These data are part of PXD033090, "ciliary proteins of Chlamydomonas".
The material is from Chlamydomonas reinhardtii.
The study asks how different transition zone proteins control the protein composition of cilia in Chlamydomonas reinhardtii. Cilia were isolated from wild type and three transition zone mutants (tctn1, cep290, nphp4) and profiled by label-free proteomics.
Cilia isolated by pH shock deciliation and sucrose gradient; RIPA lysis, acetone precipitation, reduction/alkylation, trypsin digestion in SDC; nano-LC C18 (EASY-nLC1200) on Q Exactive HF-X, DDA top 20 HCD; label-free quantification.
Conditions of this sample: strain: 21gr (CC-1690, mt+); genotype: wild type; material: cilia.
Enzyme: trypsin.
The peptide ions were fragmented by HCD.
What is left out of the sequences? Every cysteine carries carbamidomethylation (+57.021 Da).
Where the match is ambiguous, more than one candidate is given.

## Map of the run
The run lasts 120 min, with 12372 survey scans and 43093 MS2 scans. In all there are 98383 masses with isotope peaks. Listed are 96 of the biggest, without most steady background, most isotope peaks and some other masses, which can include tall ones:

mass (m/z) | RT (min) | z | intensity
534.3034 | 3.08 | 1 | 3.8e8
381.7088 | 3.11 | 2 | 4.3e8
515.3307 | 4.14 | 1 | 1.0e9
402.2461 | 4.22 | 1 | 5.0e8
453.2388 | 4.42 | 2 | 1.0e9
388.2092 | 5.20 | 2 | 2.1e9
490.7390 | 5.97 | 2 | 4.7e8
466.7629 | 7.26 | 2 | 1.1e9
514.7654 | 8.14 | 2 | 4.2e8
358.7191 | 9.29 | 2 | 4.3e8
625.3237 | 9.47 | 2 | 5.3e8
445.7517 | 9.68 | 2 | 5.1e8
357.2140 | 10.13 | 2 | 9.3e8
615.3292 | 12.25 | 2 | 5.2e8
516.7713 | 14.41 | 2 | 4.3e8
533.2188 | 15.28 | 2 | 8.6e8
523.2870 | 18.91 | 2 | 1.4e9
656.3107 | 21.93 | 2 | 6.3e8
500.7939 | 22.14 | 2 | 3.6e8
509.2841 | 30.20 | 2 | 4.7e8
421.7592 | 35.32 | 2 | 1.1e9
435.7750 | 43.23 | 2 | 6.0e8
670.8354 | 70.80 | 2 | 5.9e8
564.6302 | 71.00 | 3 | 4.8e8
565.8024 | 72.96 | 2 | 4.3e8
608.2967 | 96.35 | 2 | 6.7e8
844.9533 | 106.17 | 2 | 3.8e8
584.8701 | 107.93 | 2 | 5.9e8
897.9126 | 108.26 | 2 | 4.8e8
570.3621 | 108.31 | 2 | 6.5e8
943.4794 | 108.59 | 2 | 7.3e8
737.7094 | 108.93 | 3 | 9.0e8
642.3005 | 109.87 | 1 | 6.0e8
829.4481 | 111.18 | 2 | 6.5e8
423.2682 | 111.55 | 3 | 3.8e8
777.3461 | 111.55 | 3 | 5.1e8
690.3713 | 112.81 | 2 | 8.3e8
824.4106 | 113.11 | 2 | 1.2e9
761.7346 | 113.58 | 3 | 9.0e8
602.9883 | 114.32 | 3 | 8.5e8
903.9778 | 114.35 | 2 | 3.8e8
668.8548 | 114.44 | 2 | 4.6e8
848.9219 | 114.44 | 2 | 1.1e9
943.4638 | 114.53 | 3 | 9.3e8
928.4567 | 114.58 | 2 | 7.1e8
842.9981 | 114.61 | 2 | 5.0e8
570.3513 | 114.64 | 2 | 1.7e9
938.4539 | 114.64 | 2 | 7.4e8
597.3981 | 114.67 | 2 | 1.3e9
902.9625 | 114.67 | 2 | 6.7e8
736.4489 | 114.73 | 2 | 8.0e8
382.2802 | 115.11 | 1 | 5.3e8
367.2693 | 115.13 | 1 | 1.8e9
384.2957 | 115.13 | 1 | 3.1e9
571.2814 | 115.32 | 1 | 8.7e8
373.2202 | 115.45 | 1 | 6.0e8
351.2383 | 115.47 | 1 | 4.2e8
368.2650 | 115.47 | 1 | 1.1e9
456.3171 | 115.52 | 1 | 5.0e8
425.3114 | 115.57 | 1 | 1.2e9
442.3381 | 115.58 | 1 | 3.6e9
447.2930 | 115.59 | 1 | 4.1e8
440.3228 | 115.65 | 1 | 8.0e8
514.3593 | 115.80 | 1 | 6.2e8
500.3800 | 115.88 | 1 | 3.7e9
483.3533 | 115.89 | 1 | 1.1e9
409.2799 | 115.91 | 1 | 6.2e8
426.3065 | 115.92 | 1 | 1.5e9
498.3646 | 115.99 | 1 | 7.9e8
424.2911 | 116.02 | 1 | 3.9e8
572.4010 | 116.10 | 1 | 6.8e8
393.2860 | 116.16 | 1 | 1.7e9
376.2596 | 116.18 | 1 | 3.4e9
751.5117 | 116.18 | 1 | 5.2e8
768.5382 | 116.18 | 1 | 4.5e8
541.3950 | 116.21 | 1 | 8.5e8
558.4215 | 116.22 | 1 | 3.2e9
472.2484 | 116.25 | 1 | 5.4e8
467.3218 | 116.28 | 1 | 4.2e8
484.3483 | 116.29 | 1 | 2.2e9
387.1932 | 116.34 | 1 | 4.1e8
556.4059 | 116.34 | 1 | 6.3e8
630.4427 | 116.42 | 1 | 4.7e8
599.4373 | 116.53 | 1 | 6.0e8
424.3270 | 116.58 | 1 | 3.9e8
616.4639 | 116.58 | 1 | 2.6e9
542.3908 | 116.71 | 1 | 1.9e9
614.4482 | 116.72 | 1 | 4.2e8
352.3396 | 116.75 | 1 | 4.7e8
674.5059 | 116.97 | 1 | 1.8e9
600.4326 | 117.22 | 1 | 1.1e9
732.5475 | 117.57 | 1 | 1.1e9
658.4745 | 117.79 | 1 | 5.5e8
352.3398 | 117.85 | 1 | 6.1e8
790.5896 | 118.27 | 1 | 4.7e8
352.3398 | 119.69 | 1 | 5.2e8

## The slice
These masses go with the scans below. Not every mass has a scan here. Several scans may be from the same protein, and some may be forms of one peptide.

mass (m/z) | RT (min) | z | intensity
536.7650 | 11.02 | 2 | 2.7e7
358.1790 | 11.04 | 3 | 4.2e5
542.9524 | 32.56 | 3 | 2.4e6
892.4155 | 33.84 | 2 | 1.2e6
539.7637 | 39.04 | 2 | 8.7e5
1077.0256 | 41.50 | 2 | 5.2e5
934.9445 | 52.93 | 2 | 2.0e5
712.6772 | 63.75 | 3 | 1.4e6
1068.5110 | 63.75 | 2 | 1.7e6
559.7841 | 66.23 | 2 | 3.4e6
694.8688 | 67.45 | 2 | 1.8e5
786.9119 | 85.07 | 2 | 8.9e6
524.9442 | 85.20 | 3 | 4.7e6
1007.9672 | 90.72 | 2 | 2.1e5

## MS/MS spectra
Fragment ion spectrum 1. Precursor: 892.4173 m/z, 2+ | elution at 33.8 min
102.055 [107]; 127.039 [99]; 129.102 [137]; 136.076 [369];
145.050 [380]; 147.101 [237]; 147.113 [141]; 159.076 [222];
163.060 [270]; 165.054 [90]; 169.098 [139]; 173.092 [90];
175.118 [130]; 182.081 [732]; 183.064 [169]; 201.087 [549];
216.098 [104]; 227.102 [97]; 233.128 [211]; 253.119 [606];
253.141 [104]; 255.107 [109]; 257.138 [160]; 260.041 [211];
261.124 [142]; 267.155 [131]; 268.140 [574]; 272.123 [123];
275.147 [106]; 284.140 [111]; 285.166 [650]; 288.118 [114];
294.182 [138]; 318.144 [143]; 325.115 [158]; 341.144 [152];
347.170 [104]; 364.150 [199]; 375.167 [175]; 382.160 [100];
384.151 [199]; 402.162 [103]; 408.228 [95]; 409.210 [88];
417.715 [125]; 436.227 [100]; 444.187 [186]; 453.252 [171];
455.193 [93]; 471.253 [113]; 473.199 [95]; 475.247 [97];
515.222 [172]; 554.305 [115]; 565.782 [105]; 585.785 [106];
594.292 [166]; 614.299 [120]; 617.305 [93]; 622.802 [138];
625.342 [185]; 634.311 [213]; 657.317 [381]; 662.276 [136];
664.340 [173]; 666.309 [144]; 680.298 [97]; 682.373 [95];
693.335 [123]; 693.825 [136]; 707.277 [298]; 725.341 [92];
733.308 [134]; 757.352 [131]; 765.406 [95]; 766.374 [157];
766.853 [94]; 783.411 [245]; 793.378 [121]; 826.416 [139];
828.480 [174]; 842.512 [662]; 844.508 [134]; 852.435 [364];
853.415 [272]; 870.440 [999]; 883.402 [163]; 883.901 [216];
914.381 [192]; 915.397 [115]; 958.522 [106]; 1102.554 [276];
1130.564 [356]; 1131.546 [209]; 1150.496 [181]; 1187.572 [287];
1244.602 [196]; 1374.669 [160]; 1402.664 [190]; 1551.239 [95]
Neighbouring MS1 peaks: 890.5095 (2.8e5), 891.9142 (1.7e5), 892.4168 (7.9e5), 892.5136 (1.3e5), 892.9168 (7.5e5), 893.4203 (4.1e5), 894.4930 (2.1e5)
Assigned peaks: {"y1": 182.081, "y2": 253.119, "y3": 382.160, "y9": 914.381, "b2": 285.166, "b4": 453.252, "b5": 554.305, "b6": 625.342, "b7": 682.373, "b8": 783.411, "b9": 870.440, "b11": 1130.564, "b11^2": 565.782, "b12": 1187.572, "b12^2": 594.292, "b13": 1244.602, "b13^2": 622.802, "b14^2": 666.309, "b15": 1402.664, "y3-H2O": 364.150, "b2-H2O": 267.155, "b2-NH3": 268.140, "b4-NH3": 436.227, "b7-H2O": 664.340, "b8-H2O": 765.406, "b9-H2O": 852.435, "b9-NH3": 853.415, "b10-H2O^2": 475.247, "b12-NH3^2": 585.785, "b13-NH3^2": 614.299, "b14-H2O^2": 657.317, "b15-NH3^2": 693.335, "b16-H2O^2": 757.352, "b17-NH3^2": 793.378, "a15": 1374.669, "p-H2O^2": 883.402, "p-NH3^2": 883.901, "int. GT": 159.076, "int. PA": 169.098, "int. AT": 173.092, "int. AE": 201.087, "int. GSA": 216.098, "int. PY-CO": 233.128, "int. PY": 261.124, "int. AEA": 272.123, "int. SAE": 288.118, "int. PYG": 318.144, "int. PYGG": 375.167, "immonium E": 102.055, "immonium Y": 136.076}
Putative IDs:
  QRPATAGTSPYGGSAEAY - 0.99
From: Uncharacterized protein (CHLRE_08g375050v5, A8IZF3)

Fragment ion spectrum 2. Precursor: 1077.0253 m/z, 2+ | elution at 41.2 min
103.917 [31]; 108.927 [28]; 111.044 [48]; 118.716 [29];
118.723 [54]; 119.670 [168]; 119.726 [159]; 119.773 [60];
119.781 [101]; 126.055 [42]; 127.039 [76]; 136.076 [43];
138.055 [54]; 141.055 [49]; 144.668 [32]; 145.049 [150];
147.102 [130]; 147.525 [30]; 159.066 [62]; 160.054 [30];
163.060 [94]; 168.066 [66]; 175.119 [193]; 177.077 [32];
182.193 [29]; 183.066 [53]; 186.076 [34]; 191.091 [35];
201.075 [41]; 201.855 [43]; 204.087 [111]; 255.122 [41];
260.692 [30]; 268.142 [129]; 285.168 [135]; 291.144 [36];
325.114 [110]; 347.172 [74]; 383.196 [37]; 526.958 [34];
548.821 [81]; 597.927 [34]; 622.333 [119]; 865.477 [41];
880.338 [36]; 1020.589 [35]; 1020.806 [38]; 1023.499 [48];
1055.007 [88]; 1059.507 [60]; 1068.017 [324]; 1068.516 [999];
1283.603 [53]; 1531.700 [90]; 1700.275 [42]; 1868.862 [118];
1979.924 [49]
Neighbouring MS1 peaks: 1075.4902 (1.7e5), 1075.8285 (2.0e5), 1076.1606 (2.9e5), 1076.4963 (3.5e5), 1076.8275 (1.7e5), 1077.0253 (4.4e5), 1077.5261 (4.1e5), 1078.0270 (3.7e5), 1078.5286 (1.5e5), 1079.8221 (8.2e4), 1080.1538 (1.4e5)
Compared with scan 1, this peptide measures about 369.22 Da heavier. Recurring here: that scan's b2. Moved by the same mass: that scan's y2 to 622.333 (y6 here), y9 to 1283.603 (y13 here).
Assigned peaks: {"y1": 175.119, "y6": 622.333, "y11": 1023.499, "y13": 1283.603, "y20": 1868.862, "b2": 285.168, "b16": 1531.700, "b2-NH3": 268.142, "p-H2O^2": 1068.017, "p-NH3^2": 1068.516, "immonium Y": 136.076}
Putative IDs:
  QRPATAGTSPYGGSAEAYAAAR - 0.60
From: Uncharacterized protein (CHLRE_08g375050v5, A8IZF3), if the peptide is right

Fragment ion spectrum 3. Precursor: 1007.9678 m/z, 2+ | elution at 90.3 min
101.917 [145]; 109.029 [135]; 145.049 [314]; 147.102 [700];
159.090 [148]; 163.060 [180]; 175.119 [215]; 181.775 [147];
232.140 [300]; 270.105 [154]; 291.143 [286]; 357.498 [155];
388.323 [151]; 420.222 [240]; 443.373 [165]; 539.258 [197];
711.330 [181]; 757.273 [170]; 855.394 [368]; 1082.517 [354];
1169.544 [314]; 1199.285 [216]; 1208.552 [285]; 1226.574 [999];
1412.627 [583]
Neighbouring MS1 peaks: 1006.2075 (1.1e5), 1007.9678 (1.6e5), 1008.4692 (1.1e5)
Assigned peaks: {"y1": 175.119, "y2": 232.140, "y4": 420.222, "y7": 711.330, "y9": 855.394, "y12": 1082.517, "y13": 1169.544, "y14": 1226.574, "y15": 1412.627, "y14-H2O": 1208.552, "immonium W": 159.090}
Putative IDs:
  GSVGSNTWGSGGLGSSGFSTGR - 0.90
From: Uncharacterized protein (CHLRE_08g375050v5, A8IZF3)

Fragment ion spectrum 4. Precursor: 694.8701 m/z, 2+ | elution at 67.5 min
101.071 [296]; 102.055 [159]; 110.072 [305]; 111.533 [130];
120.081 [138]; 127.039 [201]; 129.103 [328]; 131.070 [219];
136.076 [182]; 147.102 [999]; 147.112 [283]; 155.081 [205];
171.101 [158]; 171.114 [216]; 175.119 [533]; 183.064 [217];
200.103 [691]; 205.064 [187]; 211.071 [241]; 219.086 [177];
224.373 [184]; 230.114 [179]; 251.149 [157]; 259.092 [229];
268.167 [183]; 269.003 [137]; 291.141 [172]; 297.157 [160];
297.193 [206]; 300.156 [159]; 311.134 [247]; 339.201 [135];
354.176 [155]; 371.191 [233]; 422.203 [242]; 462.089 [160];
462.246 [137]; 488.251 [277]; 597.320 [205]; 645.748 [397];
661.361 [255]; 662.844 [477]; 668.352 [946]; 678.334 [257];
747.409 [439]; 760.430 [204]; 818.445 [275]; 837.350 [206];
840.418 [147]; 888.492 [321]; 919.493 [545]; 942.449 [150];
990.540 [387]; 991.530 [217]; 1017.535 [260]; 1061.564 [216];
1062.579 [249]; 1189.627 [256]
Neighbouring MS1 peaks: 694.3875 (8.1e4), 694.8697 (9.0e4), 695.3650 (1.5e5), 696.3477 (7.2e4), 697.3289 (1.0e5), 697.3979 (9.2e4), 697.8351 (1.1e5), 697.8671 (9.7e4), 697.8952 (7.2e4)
Assigned peaks: {"y1": 175.119, "y7": 747.409, "y8": 818.445, "y9": 919.493, "y10": 990.540, "y11": 1061.564, "y12": 1189.627, "b2": 200.103, "b3-NH3": 311.134, "int. AGLP": 339.201, "immonium Q": 101.071, "immonium F": 120.081}
Putative IDs:
  AQQAATASFAGLPR - 0.99
From: Uncharacterized protein (CHLRE_08g375050v5, A8IZF3)

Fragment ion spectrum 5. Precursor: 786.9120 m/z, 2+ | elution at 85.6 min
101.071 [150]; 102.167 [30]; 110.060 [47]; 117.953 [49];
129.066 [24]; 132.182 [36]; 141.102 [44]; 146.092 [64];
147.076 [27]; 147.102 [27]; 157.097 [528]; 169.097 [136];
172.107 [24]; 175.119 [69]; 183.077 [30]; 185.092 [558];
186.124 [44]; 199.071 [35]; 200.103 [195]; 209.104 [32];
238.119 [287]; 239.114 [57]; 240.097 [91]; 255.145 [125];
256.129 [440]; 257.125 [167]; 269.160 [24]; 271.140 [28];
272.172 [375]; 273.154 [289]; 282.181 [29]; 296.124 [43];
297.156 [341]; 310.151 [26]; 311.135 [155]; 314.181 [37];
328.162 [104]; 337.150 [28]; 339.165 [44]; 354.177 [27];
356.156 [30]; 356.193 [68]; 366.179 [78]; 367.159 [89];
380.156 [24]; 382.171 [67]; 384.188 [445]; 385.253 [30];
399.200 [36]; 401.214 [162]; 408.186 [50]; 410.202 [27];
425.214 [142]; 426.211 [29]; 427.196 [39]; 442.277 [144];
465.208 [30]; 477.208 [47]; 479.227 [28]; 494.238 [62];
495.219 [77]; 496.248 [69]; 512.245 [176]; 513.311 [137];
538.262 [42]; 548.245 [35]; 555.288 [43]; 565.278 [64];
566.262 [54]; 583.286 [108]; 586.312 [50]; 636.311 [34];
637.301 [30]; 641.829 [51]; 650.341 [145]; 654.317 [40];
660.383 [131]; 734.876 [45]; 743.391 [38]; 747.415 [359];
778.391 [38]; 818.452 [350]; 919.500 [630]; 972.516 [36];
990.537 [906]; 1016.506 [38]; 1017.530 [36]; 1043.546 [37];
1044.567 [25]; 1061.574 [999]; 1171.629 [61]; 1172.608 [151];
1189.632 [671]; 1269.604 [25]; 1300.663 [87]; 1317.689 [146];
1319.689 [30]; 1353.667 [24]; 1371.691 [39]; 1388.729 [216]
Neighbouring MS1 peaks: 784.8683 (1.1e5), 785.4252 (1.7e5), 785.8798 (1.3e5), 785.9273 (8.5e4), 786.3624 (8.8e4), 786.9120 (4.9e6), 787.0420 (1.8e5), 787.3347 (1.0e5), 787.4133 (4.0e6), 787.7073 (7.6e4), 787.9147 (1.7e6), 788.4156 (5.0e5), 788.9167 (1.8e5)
Against scan 4, this peptide measures about 184.08 Da heavier. Shared peaks include scan 4's y1, y7, y8, y9, y10, y11 and y12. Shifted by that mass: that scan's b2 to 384.188 (b4 here).
Assigned peaks: {"y1": 175.119, "y2": 272.172, "y3": 385.253, "y4": 442.277, "y5": 513.311, "y6": 660.383, "y7": 747.415, "y8": 818.452, "y9": 919.500, "y10": 990.537, "y11": 1061.574, "y12": 1189.632, "y13": 1317.689, "y14": 1388.729, "y15^2": 743.391, "b2": 185.092, "b3": 256.129, "b4": 384.188, "b5": 512.245, "b6": 583.286, "b7": 654.317, "y2-NH3": 255.145, "y8-NH3^2": 401.214, "y12-H2O": 1171.629, "y12-NH3": 1172.608, "y12-H2O^2": 586.312, "y13-NH3": 1300.663, "y13-H2O^2": 650.341, "y14-NH3": 1371.691, "y15-NH3^2": 734.876, "b3-H2O": 238.119, "b4-H2O": 366.179, "b4-NH3": 367.159, "b5-H2O": 494.238, "b5-NH3": 495.219, "b6-H2O": 565.278, "b6-NH3": 566.262, "b7-H2O": 636.311, "a2": 157.097, "a4": 356.193, "a6": 555.288, "p-NH3^2": 778.391, "int. AG": 129.066, "int. PA-CO": 141.102, "int. PA": 169.097, "int. AQ-CO": 172.107, "int. AQ": 200.103, "int. QQ": 257.125, "int. QAA": 271.140, "int. PAQ": 297.156, "int. AQQ": 328.162, "int. AQQA": 399.200, "int. PAQQ": 425.214, "int. PAQQA": 496.248, "immonium Q": 101.071}
Putative IDs:
  SPAQQAATASFAGLPR - 0.99
From: Uncharacterized protein (CHLRE_08g375050v5, A8IZF3)

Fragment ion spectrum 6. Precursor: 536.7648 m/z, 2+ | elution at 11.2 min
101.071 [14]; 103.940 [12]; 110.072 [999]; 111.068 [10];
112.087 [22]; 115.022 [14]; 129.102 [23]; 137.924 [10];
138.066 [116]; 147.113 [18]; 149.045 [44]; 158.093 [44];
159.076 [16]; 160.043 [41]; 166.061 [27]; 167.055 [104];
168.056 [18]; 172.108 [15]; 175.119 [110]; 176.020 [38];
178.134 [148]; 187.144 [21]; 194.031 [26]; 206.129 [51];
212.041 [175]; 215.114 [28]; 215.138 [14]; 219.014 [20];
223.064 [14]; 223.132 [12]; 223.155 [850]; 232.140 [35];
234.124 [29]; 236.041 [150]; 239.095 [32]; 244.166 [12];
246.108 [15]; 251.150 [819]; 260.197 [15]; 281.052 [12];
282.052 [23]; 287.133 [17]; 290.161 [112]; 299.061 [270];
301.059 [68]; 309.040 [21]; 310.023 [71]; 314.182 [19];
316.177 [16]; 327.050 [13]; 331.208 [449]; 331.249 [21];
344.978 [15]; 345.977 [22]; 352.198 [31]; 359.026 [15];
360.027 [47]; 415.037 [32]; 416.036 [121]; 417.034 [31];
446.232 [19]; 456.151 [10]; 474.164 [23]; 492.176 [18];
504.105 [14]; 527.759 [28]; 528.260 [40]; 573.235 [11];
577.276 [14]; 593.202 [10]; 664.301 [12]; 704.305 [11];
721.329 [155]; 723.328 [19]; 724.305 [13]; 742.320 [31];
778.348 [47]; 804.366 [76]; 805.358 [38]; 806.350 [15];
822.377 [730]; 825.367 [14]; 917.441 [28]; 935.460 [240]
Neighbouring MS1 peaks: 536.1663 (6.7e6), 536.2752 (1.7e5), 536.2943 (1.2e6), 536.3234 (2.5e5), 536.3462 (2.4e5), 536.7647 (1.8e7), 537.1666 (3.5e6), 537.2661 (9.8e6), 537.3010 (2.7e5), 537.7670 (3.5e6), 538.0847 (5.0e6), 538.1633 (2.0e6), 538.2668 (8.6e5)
Assigned peaks: {"y1": 175.119, "y2": 232.140, "y3": 331.208, "y4": 446.232, "y5": 577.276, "y7": 721.329, "y8": 822.377, "y9": 935.460, "b2": 251.150, "b3": 352.198, "b7": 742.320, "y1-NH3": 158.093, "y2-NH3": 215.114, "y3-NH3": 314.182, "y7-NH3": 704.305, "y8-H2O": 804.366, "b7-H2O": 724.305, "a2": 223.155, "p-H2O^2": 527.759, "int. TG": 159.076, "int. LT-CO": 187.144, "int. LT": 215.138, "int. TGS": 246.108, "immonium H": 110.072, "immonium R-NH3": 112.087}
Putative IDs:
  HLTGSMDVGR - 0.99
From: Uncharacterized protein (CHLRE_08g375050v5, A8IZF3)

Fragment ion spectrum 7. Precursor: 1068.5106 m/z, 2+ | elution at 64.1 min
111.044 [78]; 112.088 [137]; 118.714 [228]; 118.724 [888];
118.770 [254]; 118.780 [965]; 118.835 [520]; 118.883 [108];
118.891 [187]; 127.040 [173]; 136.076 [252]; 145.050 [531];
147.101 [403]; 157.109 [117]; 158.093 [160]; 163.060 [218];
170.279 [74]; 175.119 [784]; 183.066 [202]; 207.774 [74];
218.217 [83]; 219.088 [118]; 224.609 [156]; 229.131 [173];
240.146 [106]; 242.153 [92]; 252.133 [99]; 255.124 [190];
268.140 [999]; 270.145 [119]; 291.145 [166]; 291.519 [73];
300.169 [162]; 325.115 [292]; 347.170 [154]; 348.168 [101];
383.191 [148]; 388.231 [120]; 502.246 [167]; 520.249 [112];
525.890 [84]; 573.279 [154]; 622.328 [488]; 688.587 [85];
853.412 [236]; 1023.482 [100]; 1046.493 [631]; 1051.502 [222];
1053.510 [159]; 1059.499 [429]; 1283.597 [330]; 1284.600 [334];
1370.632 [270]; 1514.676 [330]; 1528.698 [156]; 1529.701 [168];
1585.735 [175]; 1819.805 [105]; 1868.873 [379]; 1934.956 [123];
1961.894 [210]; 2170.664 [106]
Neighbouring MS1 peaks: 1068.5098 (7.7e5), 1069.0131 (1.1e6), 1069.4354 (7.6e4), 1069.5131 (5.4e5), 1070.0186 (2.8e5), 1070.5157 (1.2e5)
Assigned peaks: {"y1": 175.119, "y4": 388.231, "y6": 622.328, "y11": 1023.482, "y13": 1283.597, "y14": 1370.632, "y16": 1528.698, "y20": 1868.873, "b2": 268.140, "b9": 853.412, "b16": 1514.676, "b17": 1585.735, "b19": 1819.805, "b21": 1961.894, "y1-H2O": 157.109, "y1-NH3": 158.093, "y2-NH3": 229.131, "y3-NH3": 300.169, "b3-NH3": 348.168, "b5-NH3": 520.249, "a2": 240.146, "p-H2O^2": 1059.499, "int. PAT-H2O": 252.133, "int. PAT": 270.145, "immonium R-NH3": 112.088, "immonium Y": 136.076, "y13 M+1": 1284.600, "y16 M+1": 1529.701}
Putative IDs:
  [Gln->pyro-Glu]-QRPATAGTSPYGGSAEAYAAAR - 0.90
From: Uncharacterized protein (CHLRE_08g375050v5, A8IZF3)

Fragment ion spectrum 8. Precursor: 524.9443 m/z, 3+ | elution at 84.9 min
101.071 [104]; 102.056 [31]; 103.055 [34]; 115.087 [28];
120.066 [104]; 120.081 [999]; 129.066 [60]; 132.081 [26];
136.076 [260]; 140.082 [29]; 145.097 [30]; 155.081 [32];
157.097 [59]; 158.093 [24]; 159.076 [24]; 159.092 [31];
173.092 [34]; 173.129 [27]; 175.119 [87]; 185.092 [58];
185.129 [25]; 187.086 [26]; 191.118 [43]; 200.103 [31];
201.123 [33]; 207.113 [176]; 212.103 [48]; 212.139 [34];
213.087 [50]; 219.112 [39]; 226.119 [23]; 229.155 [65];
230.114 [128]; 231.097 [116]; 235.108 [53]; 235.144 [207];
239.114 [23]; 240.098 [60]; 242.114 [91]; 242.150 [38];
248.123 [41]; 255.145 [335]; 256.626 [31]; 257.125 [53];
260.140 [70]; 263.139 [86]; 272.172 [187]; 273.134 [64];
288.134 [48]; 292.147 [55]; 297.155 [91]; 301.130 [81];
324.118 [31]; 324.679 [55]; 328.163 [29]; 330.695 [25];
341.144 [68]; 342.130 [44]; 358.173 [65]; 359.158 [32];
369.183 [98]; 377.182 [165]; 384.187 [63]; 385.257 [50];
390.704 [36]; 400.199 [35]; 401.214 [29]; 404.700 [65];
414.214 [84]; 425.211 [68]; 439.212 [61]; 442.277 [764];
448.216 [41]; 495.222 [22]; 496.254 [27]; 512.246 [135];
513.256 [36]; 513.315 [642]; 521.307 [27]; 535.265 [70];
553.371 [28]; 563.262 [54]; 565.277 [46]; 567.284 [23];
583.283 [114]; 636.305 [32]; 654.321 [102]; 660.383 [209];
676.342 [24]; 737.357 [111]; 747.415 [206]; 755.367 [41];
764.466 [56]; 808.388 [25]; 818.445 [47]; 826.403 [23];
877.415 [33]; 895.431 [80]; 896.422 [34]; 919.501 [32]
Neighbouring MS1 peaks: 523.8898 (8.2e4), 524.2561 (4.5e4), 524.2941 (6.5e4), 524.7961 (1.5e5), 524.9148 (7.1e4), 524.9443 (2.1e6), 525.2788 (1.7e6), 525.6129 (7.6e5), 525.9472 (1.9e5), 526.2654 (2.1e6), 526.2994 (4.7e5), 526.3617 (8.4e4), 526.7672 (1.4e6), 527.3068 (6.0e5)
The same neutral mass as scan 5, in a different charge state. Recurring here: scan 5's y2, y3, y4, y5, y6, y7, y8 and y9.
Assigned peaks: {"y1": 175.119, "y2": 272.172, "y3": 385.257, "y4": 442.277, "y5": 513.315, "y6": 660.383, "y6^2": 330.695, "y7": 747.415, "y8": 818.445, "y9": 919.501, "b2": 185.092, "b4": 384.187, "b5": 512.246, "b6": 583.283, "b7": 654.321, "b8": 755.367, "b9": 826.403, "y1-NH3": 158.093, "y2-NH3": 255.145, "y8-NH3^2": 401.214, "b5-NH3": 495.222, "b6-H2O": 565.277, "b7-H2O": 636.305, "b8-H2O": 737.357, "b9-H2O": 808.388, "b10-H2O": 895.431, "a2": 157.097, "int. AG": 129.066, "int. AT-CO": 145.097, "int. AT-H2O": 155.081, "int. AS": 159.076, "int. AT": 173.092, "int. FA-CO": 191.118, "int. AQ": 200.103, "int. SF-CO": 207.113, "int. FA": 219.112, "int. SF": 235.108, "int. AGL": 242.150, "int. QQ": 257.125, "int. PAQ": 297.155, "int. AQQ": 328.163, "int. ASFA": 377.182, "int. PAQQ": 425.211, "int. PAQQA": 496.254, "immonium Q": 101.071, "immonium F": 120.081}
Putative IDs:
  SPAQQAATASFAGLPR - 0.99
From: Uncharacterized protein (CHLRE_08g375050v5, A8IZF3)

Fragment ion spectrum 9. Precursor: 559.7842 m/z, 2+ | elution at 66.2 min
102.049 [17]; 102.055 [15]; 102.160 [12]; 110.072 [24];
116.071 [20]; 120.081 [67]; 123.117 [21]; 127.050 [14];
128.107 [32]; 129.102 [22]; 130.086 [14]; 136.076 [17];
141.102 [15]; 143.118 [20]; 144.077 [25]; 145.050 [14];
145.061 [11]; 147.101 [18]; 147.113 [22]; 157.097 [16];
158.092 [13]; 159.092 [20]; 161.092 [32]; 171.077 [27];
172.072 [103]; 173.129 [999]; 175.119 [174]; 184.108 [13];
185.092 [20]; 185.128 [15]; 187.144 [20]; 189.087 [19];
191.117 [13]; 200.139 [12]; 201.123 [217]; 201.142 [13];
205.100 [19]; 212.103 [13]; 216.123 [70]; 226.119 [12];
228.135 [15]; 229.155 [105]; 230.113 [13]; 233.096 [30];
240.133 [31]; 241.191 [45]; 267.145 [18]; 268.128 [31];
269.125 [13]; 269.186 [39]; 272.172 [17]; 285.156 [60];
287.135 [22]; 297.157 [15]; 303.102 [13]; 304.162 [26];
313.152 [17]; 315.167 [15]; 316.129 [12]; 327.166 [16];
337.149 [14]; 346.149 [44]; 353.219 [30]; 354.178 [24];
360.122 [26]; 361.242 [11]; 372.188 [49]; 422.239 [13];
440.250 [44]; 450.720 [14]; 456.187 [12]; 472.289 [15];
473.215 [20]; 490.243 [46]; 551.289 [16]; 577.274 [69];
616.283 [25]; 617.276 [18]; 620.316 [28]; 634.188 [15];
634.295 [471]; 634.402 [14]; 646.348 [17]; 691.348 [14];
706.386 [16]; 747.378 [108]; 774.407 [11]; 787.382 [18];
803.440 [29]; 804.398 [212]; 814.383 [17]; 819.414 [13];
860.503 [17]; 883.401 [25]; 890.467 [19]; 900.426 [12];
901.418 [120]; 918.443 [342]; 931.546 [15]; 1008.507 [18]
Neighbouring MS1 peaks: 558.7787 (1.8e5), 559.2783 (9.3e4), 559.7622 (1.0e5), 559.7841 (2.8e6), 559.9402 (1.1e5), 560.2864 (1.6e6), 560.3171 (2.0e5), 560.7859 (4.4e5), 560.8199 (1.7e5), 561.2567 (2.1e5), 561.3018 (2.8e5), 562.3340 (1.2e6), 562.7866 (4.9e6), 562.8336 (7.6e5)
Assigned peaks: {"y1": 175.119, "y2": 304.162, "y3": 490.243, "y4": 577.274, "y5": 634.295, "y6": 747.378, "y7": 804.398, "y8": 918.443, "b2": 201.123, "b3": 315.167, "b4": 372.188, "y1-NH3": 158.092, "y2-NH3": 287.135, "y3-NH3": 473.215, "y5-H2O": 616.283, "y8-H2O": 900.426, "y8-NH3": 901.418, "y8-H2O^2": 450.720, "b3-H2O": 297.157, "b4-H2O": 354.178, "a2": 173.129, "int. GS-H2O": 127.050, "int. NG-CO": 144.077, "int. GS": 145.061, "int. NG": 172.072, "int. LN-CO": 200.139, "int. LN": 228.135, "int. LNG": 285.156, "int. WE": 316.129, "immonium E": 102.055, "immonium W": 159.092}
Putative IDs:
  SLNGLGSWER - 0.99
From: Uncharacterized protein (CHLRE_08g375050v5, A8IZF3)

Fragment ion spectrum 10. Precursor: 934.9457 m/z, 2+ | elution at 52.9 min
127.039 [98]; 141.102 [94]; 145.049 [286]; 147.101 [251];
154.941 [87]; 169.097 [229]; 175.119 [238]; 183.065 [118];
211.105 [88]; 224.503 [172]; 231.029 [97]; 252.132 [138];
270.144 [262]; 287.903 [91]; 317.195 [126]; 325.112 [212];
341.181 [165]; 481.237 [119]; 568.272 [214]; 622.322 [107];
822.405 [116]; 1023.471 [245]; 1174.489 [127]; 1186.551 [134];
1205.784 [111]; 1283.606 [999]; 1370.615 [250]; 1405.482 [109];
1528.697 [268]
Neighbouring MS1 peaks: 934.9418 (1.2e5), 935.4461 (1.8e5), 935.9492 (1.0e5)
Relative to scan 7, this peptide measures about 267.13 Da lighter. Recurring here: scan 7's y1, y6, y11, y13, y14 and y16.
Assigned peaks: {"y1": 175.119, "y3": 317.195, "y6": 622.322, "y8": 822.405, "y11": 1023.471, "y12": 1186.551, "y13": 1283.606, "y14": 1370.615, "y16": 1528.697, "b2": 169.097, "b3": 270.144, "b4": 341.181, "b3-H2O": 252.132, "b6-H2O": 481.237, "b7-H2O": 568.272, "a2": 141.102}
Putative IDs:
  PATAGTSPYGGSAEAYAAAR - 0.99
From: Uncharacterized protein (CHLRE_08g375050v5, A8IZF3)

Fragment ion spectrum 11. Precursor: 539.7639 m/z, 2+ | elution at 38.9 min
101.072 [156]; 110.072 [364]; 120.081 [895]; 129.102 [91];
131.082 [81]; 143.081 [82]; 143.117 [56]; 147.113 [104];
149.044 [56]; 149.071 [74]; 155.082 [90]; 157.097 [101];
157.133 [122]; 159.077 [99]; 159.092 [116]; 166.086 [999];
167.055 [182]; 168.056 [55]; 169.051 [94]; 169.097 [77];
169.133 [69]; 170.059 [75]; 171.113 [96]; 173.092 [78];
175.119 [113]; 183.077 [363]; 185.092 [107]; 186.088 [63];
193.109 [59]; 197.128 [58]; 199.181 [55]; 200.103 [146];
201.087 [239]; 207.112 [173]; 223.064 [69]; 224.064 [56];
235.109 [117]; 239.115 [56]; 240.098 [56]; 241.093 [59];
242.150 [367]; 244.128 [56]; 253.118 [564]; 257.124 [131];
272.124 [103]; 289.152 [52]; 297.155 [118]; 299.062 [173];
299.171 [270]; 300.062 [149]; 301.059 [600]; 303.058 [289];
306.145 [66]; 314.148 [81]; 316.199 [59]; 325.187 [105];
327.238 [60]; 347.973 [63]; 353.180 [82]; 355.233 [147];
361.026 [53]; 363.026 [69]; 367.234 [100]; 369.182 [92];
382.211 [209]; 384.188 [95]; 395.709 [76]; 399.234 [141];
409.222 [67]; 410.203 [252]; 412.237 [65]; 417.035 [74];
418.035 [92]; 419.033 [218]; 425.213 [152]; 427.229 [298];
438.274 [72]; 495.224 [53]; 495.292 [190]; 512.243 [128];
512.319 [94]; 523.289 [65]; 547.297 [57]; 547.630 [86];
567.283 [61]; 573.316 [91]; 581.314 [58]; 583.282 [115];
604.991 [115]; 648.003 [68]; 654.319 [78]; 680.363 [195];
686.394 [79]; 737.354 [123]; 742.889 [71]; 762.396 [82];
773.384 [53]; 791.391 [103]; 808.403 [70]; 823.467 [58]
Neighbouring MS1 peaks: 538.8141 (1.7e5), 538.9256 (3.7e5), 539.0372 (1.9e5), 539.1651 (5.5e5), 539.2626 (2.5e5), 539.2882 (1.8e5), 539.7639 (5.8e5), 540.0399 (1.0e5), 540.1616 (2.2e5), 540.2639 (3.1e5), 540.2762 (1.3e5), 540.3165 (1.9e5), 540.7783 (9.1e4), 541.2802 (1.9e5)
Compared with scan 5, the neutral mass is about 494.30 Da lighter. Shared peaks include that scan's b2, b4, b5, b6 and b7. Moved by the same mass: scan 5's y6 to 166.086 (y1 here), y7 to 253.118 (y2 here), y11 to 567.283 (y6 here).
Assigned peaks: {"y1": 166.086, "y2": 253.118, "y6": 567.283, "b2": 185.092, "b4": 384.188, "b5": 512.243, "b6": 583.282, "b7": 654.319, "y2-H2O": 235.109, "y3-H2O": 306.145, "b5-NH3": 495.224, "b8-H2O": 737.354, "a2": 157.097, "int. AAT": 244.128, "int. PAQ": 297.155, "int. PAQQ": 425.213, "immonium Q": 101.072, "immonium F": 120.081}
Putative IDs:
  SPAQQAATASF - 0.99
From: Uncharacterized protein (CHLRE_08g375050v5, A8IZF3)

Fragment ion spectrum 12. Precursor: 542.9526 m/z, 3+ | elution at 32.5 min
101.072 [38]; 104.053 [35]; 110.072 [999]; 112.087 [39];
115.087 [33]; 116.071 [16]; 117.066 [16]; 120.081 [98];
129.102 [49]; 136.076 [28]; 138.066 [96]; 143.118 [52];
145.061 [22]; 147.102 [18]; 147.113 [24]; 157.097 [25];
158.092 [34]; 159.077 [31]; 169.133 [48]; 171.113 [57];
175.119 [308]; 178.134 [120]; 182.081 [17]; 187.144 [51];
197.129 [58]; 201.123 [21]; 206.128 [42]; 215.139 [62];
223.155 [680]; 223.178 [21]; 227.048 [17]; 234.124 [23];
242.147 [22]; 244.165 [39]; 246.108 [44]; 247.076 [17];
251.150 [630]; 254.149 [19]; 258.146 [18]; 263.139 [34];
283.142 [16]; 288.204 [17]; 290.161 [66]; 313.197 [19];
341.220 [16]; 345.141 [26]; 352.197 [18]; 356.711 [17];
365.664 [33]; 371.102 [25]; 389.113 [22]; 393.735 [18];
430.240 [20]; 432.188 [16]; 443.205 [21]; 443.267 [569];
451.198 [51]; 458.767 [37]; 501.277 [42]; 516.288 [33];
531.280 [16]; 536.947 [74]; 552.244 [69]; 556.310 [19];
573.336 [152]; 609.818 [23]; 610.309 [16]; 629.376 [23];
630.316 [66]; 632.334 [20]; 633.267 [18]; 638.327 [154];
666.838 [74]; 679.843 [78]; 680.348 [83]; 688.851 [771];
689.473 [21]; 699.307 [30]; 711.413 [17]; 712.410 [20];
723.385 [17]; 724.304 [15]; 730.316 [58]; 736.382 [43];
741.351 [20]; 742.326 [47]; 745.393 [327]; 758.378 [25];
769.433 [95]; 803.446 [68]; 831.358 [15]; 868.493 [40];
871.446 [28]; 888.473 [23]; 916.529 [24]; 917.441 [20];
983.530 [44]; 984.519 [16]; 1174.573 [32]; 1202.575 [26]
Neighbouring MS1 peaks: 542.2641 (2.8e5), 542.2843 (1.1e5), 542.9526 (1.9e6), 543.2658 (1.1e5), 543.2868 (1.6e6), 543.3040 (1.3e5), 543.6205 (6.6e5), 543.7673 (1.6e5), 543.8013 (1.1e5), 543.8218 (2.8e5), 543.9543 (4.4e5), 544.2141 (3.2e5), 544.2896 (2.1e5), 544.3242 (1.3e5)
Against scan 6, the neutral mass is about 554.32 Da heavier. The peaks in common include scan 6's b2, b3, b7 and y1.
Assigned peaks: {"y1": 175.119, "y2": 288.204, "y5": 573.336, "y7^2": 393.735, "y8^2": 443.267, "y11^2": 609.818, "y12^2": 638.327, "y13^2": 688.851, "y14^2": 745.393, "b2": 251.150, "b3": 352.197, "b7": 742.326, "y1-NH3": 158.092, "y5-NH3": 556.310, "y6-NH3": 712.410, "y6-NH3^2": 356.711, "y7-NH3": 769.433, "y8-NH3": 868.493, "y9-NH3": 983.530, "y13-H2O^2": 679.843, "y14-H2O^2": 736.382, "b7-H2O": 724.304, "a2": 223.155, "p-H2O^3": 536.947, "int. GS-CO": 117.066, "int. VG-CO": 129.102, "int. GS": 145.061, "int. VG": 157.097, "int. TG": 159.077, "int. LT-CO": 187.144, "int. LT-H2O": 197.129, "int. LT": 215.139, "int. TGS": 246.108, "int. MD": 247.076, "int. VGR": 313.197, "immonium M": 104.053, "immonium H": 110.072, "immonium R-NH3": 112.087, "y13-H2O^2 M+1": 680.348}
Putative IDs:
  HLTGSMDVGRPSTLR - 0.99
From: Uncharacterized protein (CHLRE_08g375050v5, A8IZF3)

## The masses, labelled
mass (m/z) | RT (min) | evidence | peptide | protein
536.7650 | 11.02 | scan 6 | HLTGSMDVGR | Uncharacterized protein (A8IZF3)
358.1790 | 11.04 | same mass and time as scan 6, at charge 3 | HLTGSMDVGR | Uncharacterized protein (A8IZF3)
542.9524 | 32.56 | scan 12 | HLTGSMDVGRPSTLR | Uncharacterized protein (A8IZF3)
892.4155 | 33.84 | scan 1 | QRPATAGTSPYGGSAEAY | Uncharacterized protein (A8IZF3)
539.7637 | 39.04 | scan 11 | SPAQQAATASF | Uncharacterized protein (A8IZF3)
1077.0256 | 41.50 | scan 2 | QRPATAGTSPYGGSAEAYAAAR (uncertain) | Uncharacterized protein (A8IZF3), if the peptide is right
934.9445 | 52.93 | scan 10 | PATAGTSPYGGSAEAYAAAR | Uncharacterized protein (A8IZF3)
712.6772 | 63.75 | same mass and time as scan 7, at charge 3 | [Gln->pyro-Glu]-QRPATAGTSPYGGSAEAYAAAR | Uncharacterized protein (A8IZF3)
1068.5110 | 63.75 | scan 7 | [Gln->pyro-Glu]-QRPATAGTSPYGGSAEAYAAAR | Uncharacterized protein (A8IZF3)
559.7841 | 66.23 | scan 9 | SLNGLGSWER | Uncharacterized protein (A8IZF3)
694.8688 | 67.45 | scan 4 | AQQAATASFAGLPR | Uncharacterized protein (A8IZF3)
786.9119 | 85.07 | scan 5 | SPAQQAATASFAGLPR | Uncharacterized protein (A8IZF3)
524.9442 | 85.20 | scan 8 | SPAQQAATASFAGLPR | Uncharacterized protein (A8IZF3)
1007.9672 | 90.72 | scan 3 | GSVGSNTWGSGGLGSSGFSTGR | Uncharacterized protein (A8IZF3)

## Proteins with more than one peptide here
- Scans 1, 3, 4, 5, 6, 7, 8, 9, 10, 11 and 12: 10 peptides of Uncharacterized protein (CHLRE_08g375050v5, A8IZF3). These scans cover residues 185-228, 243-252 and 256-286 of its 287 residues. Scan 2 may belong here too.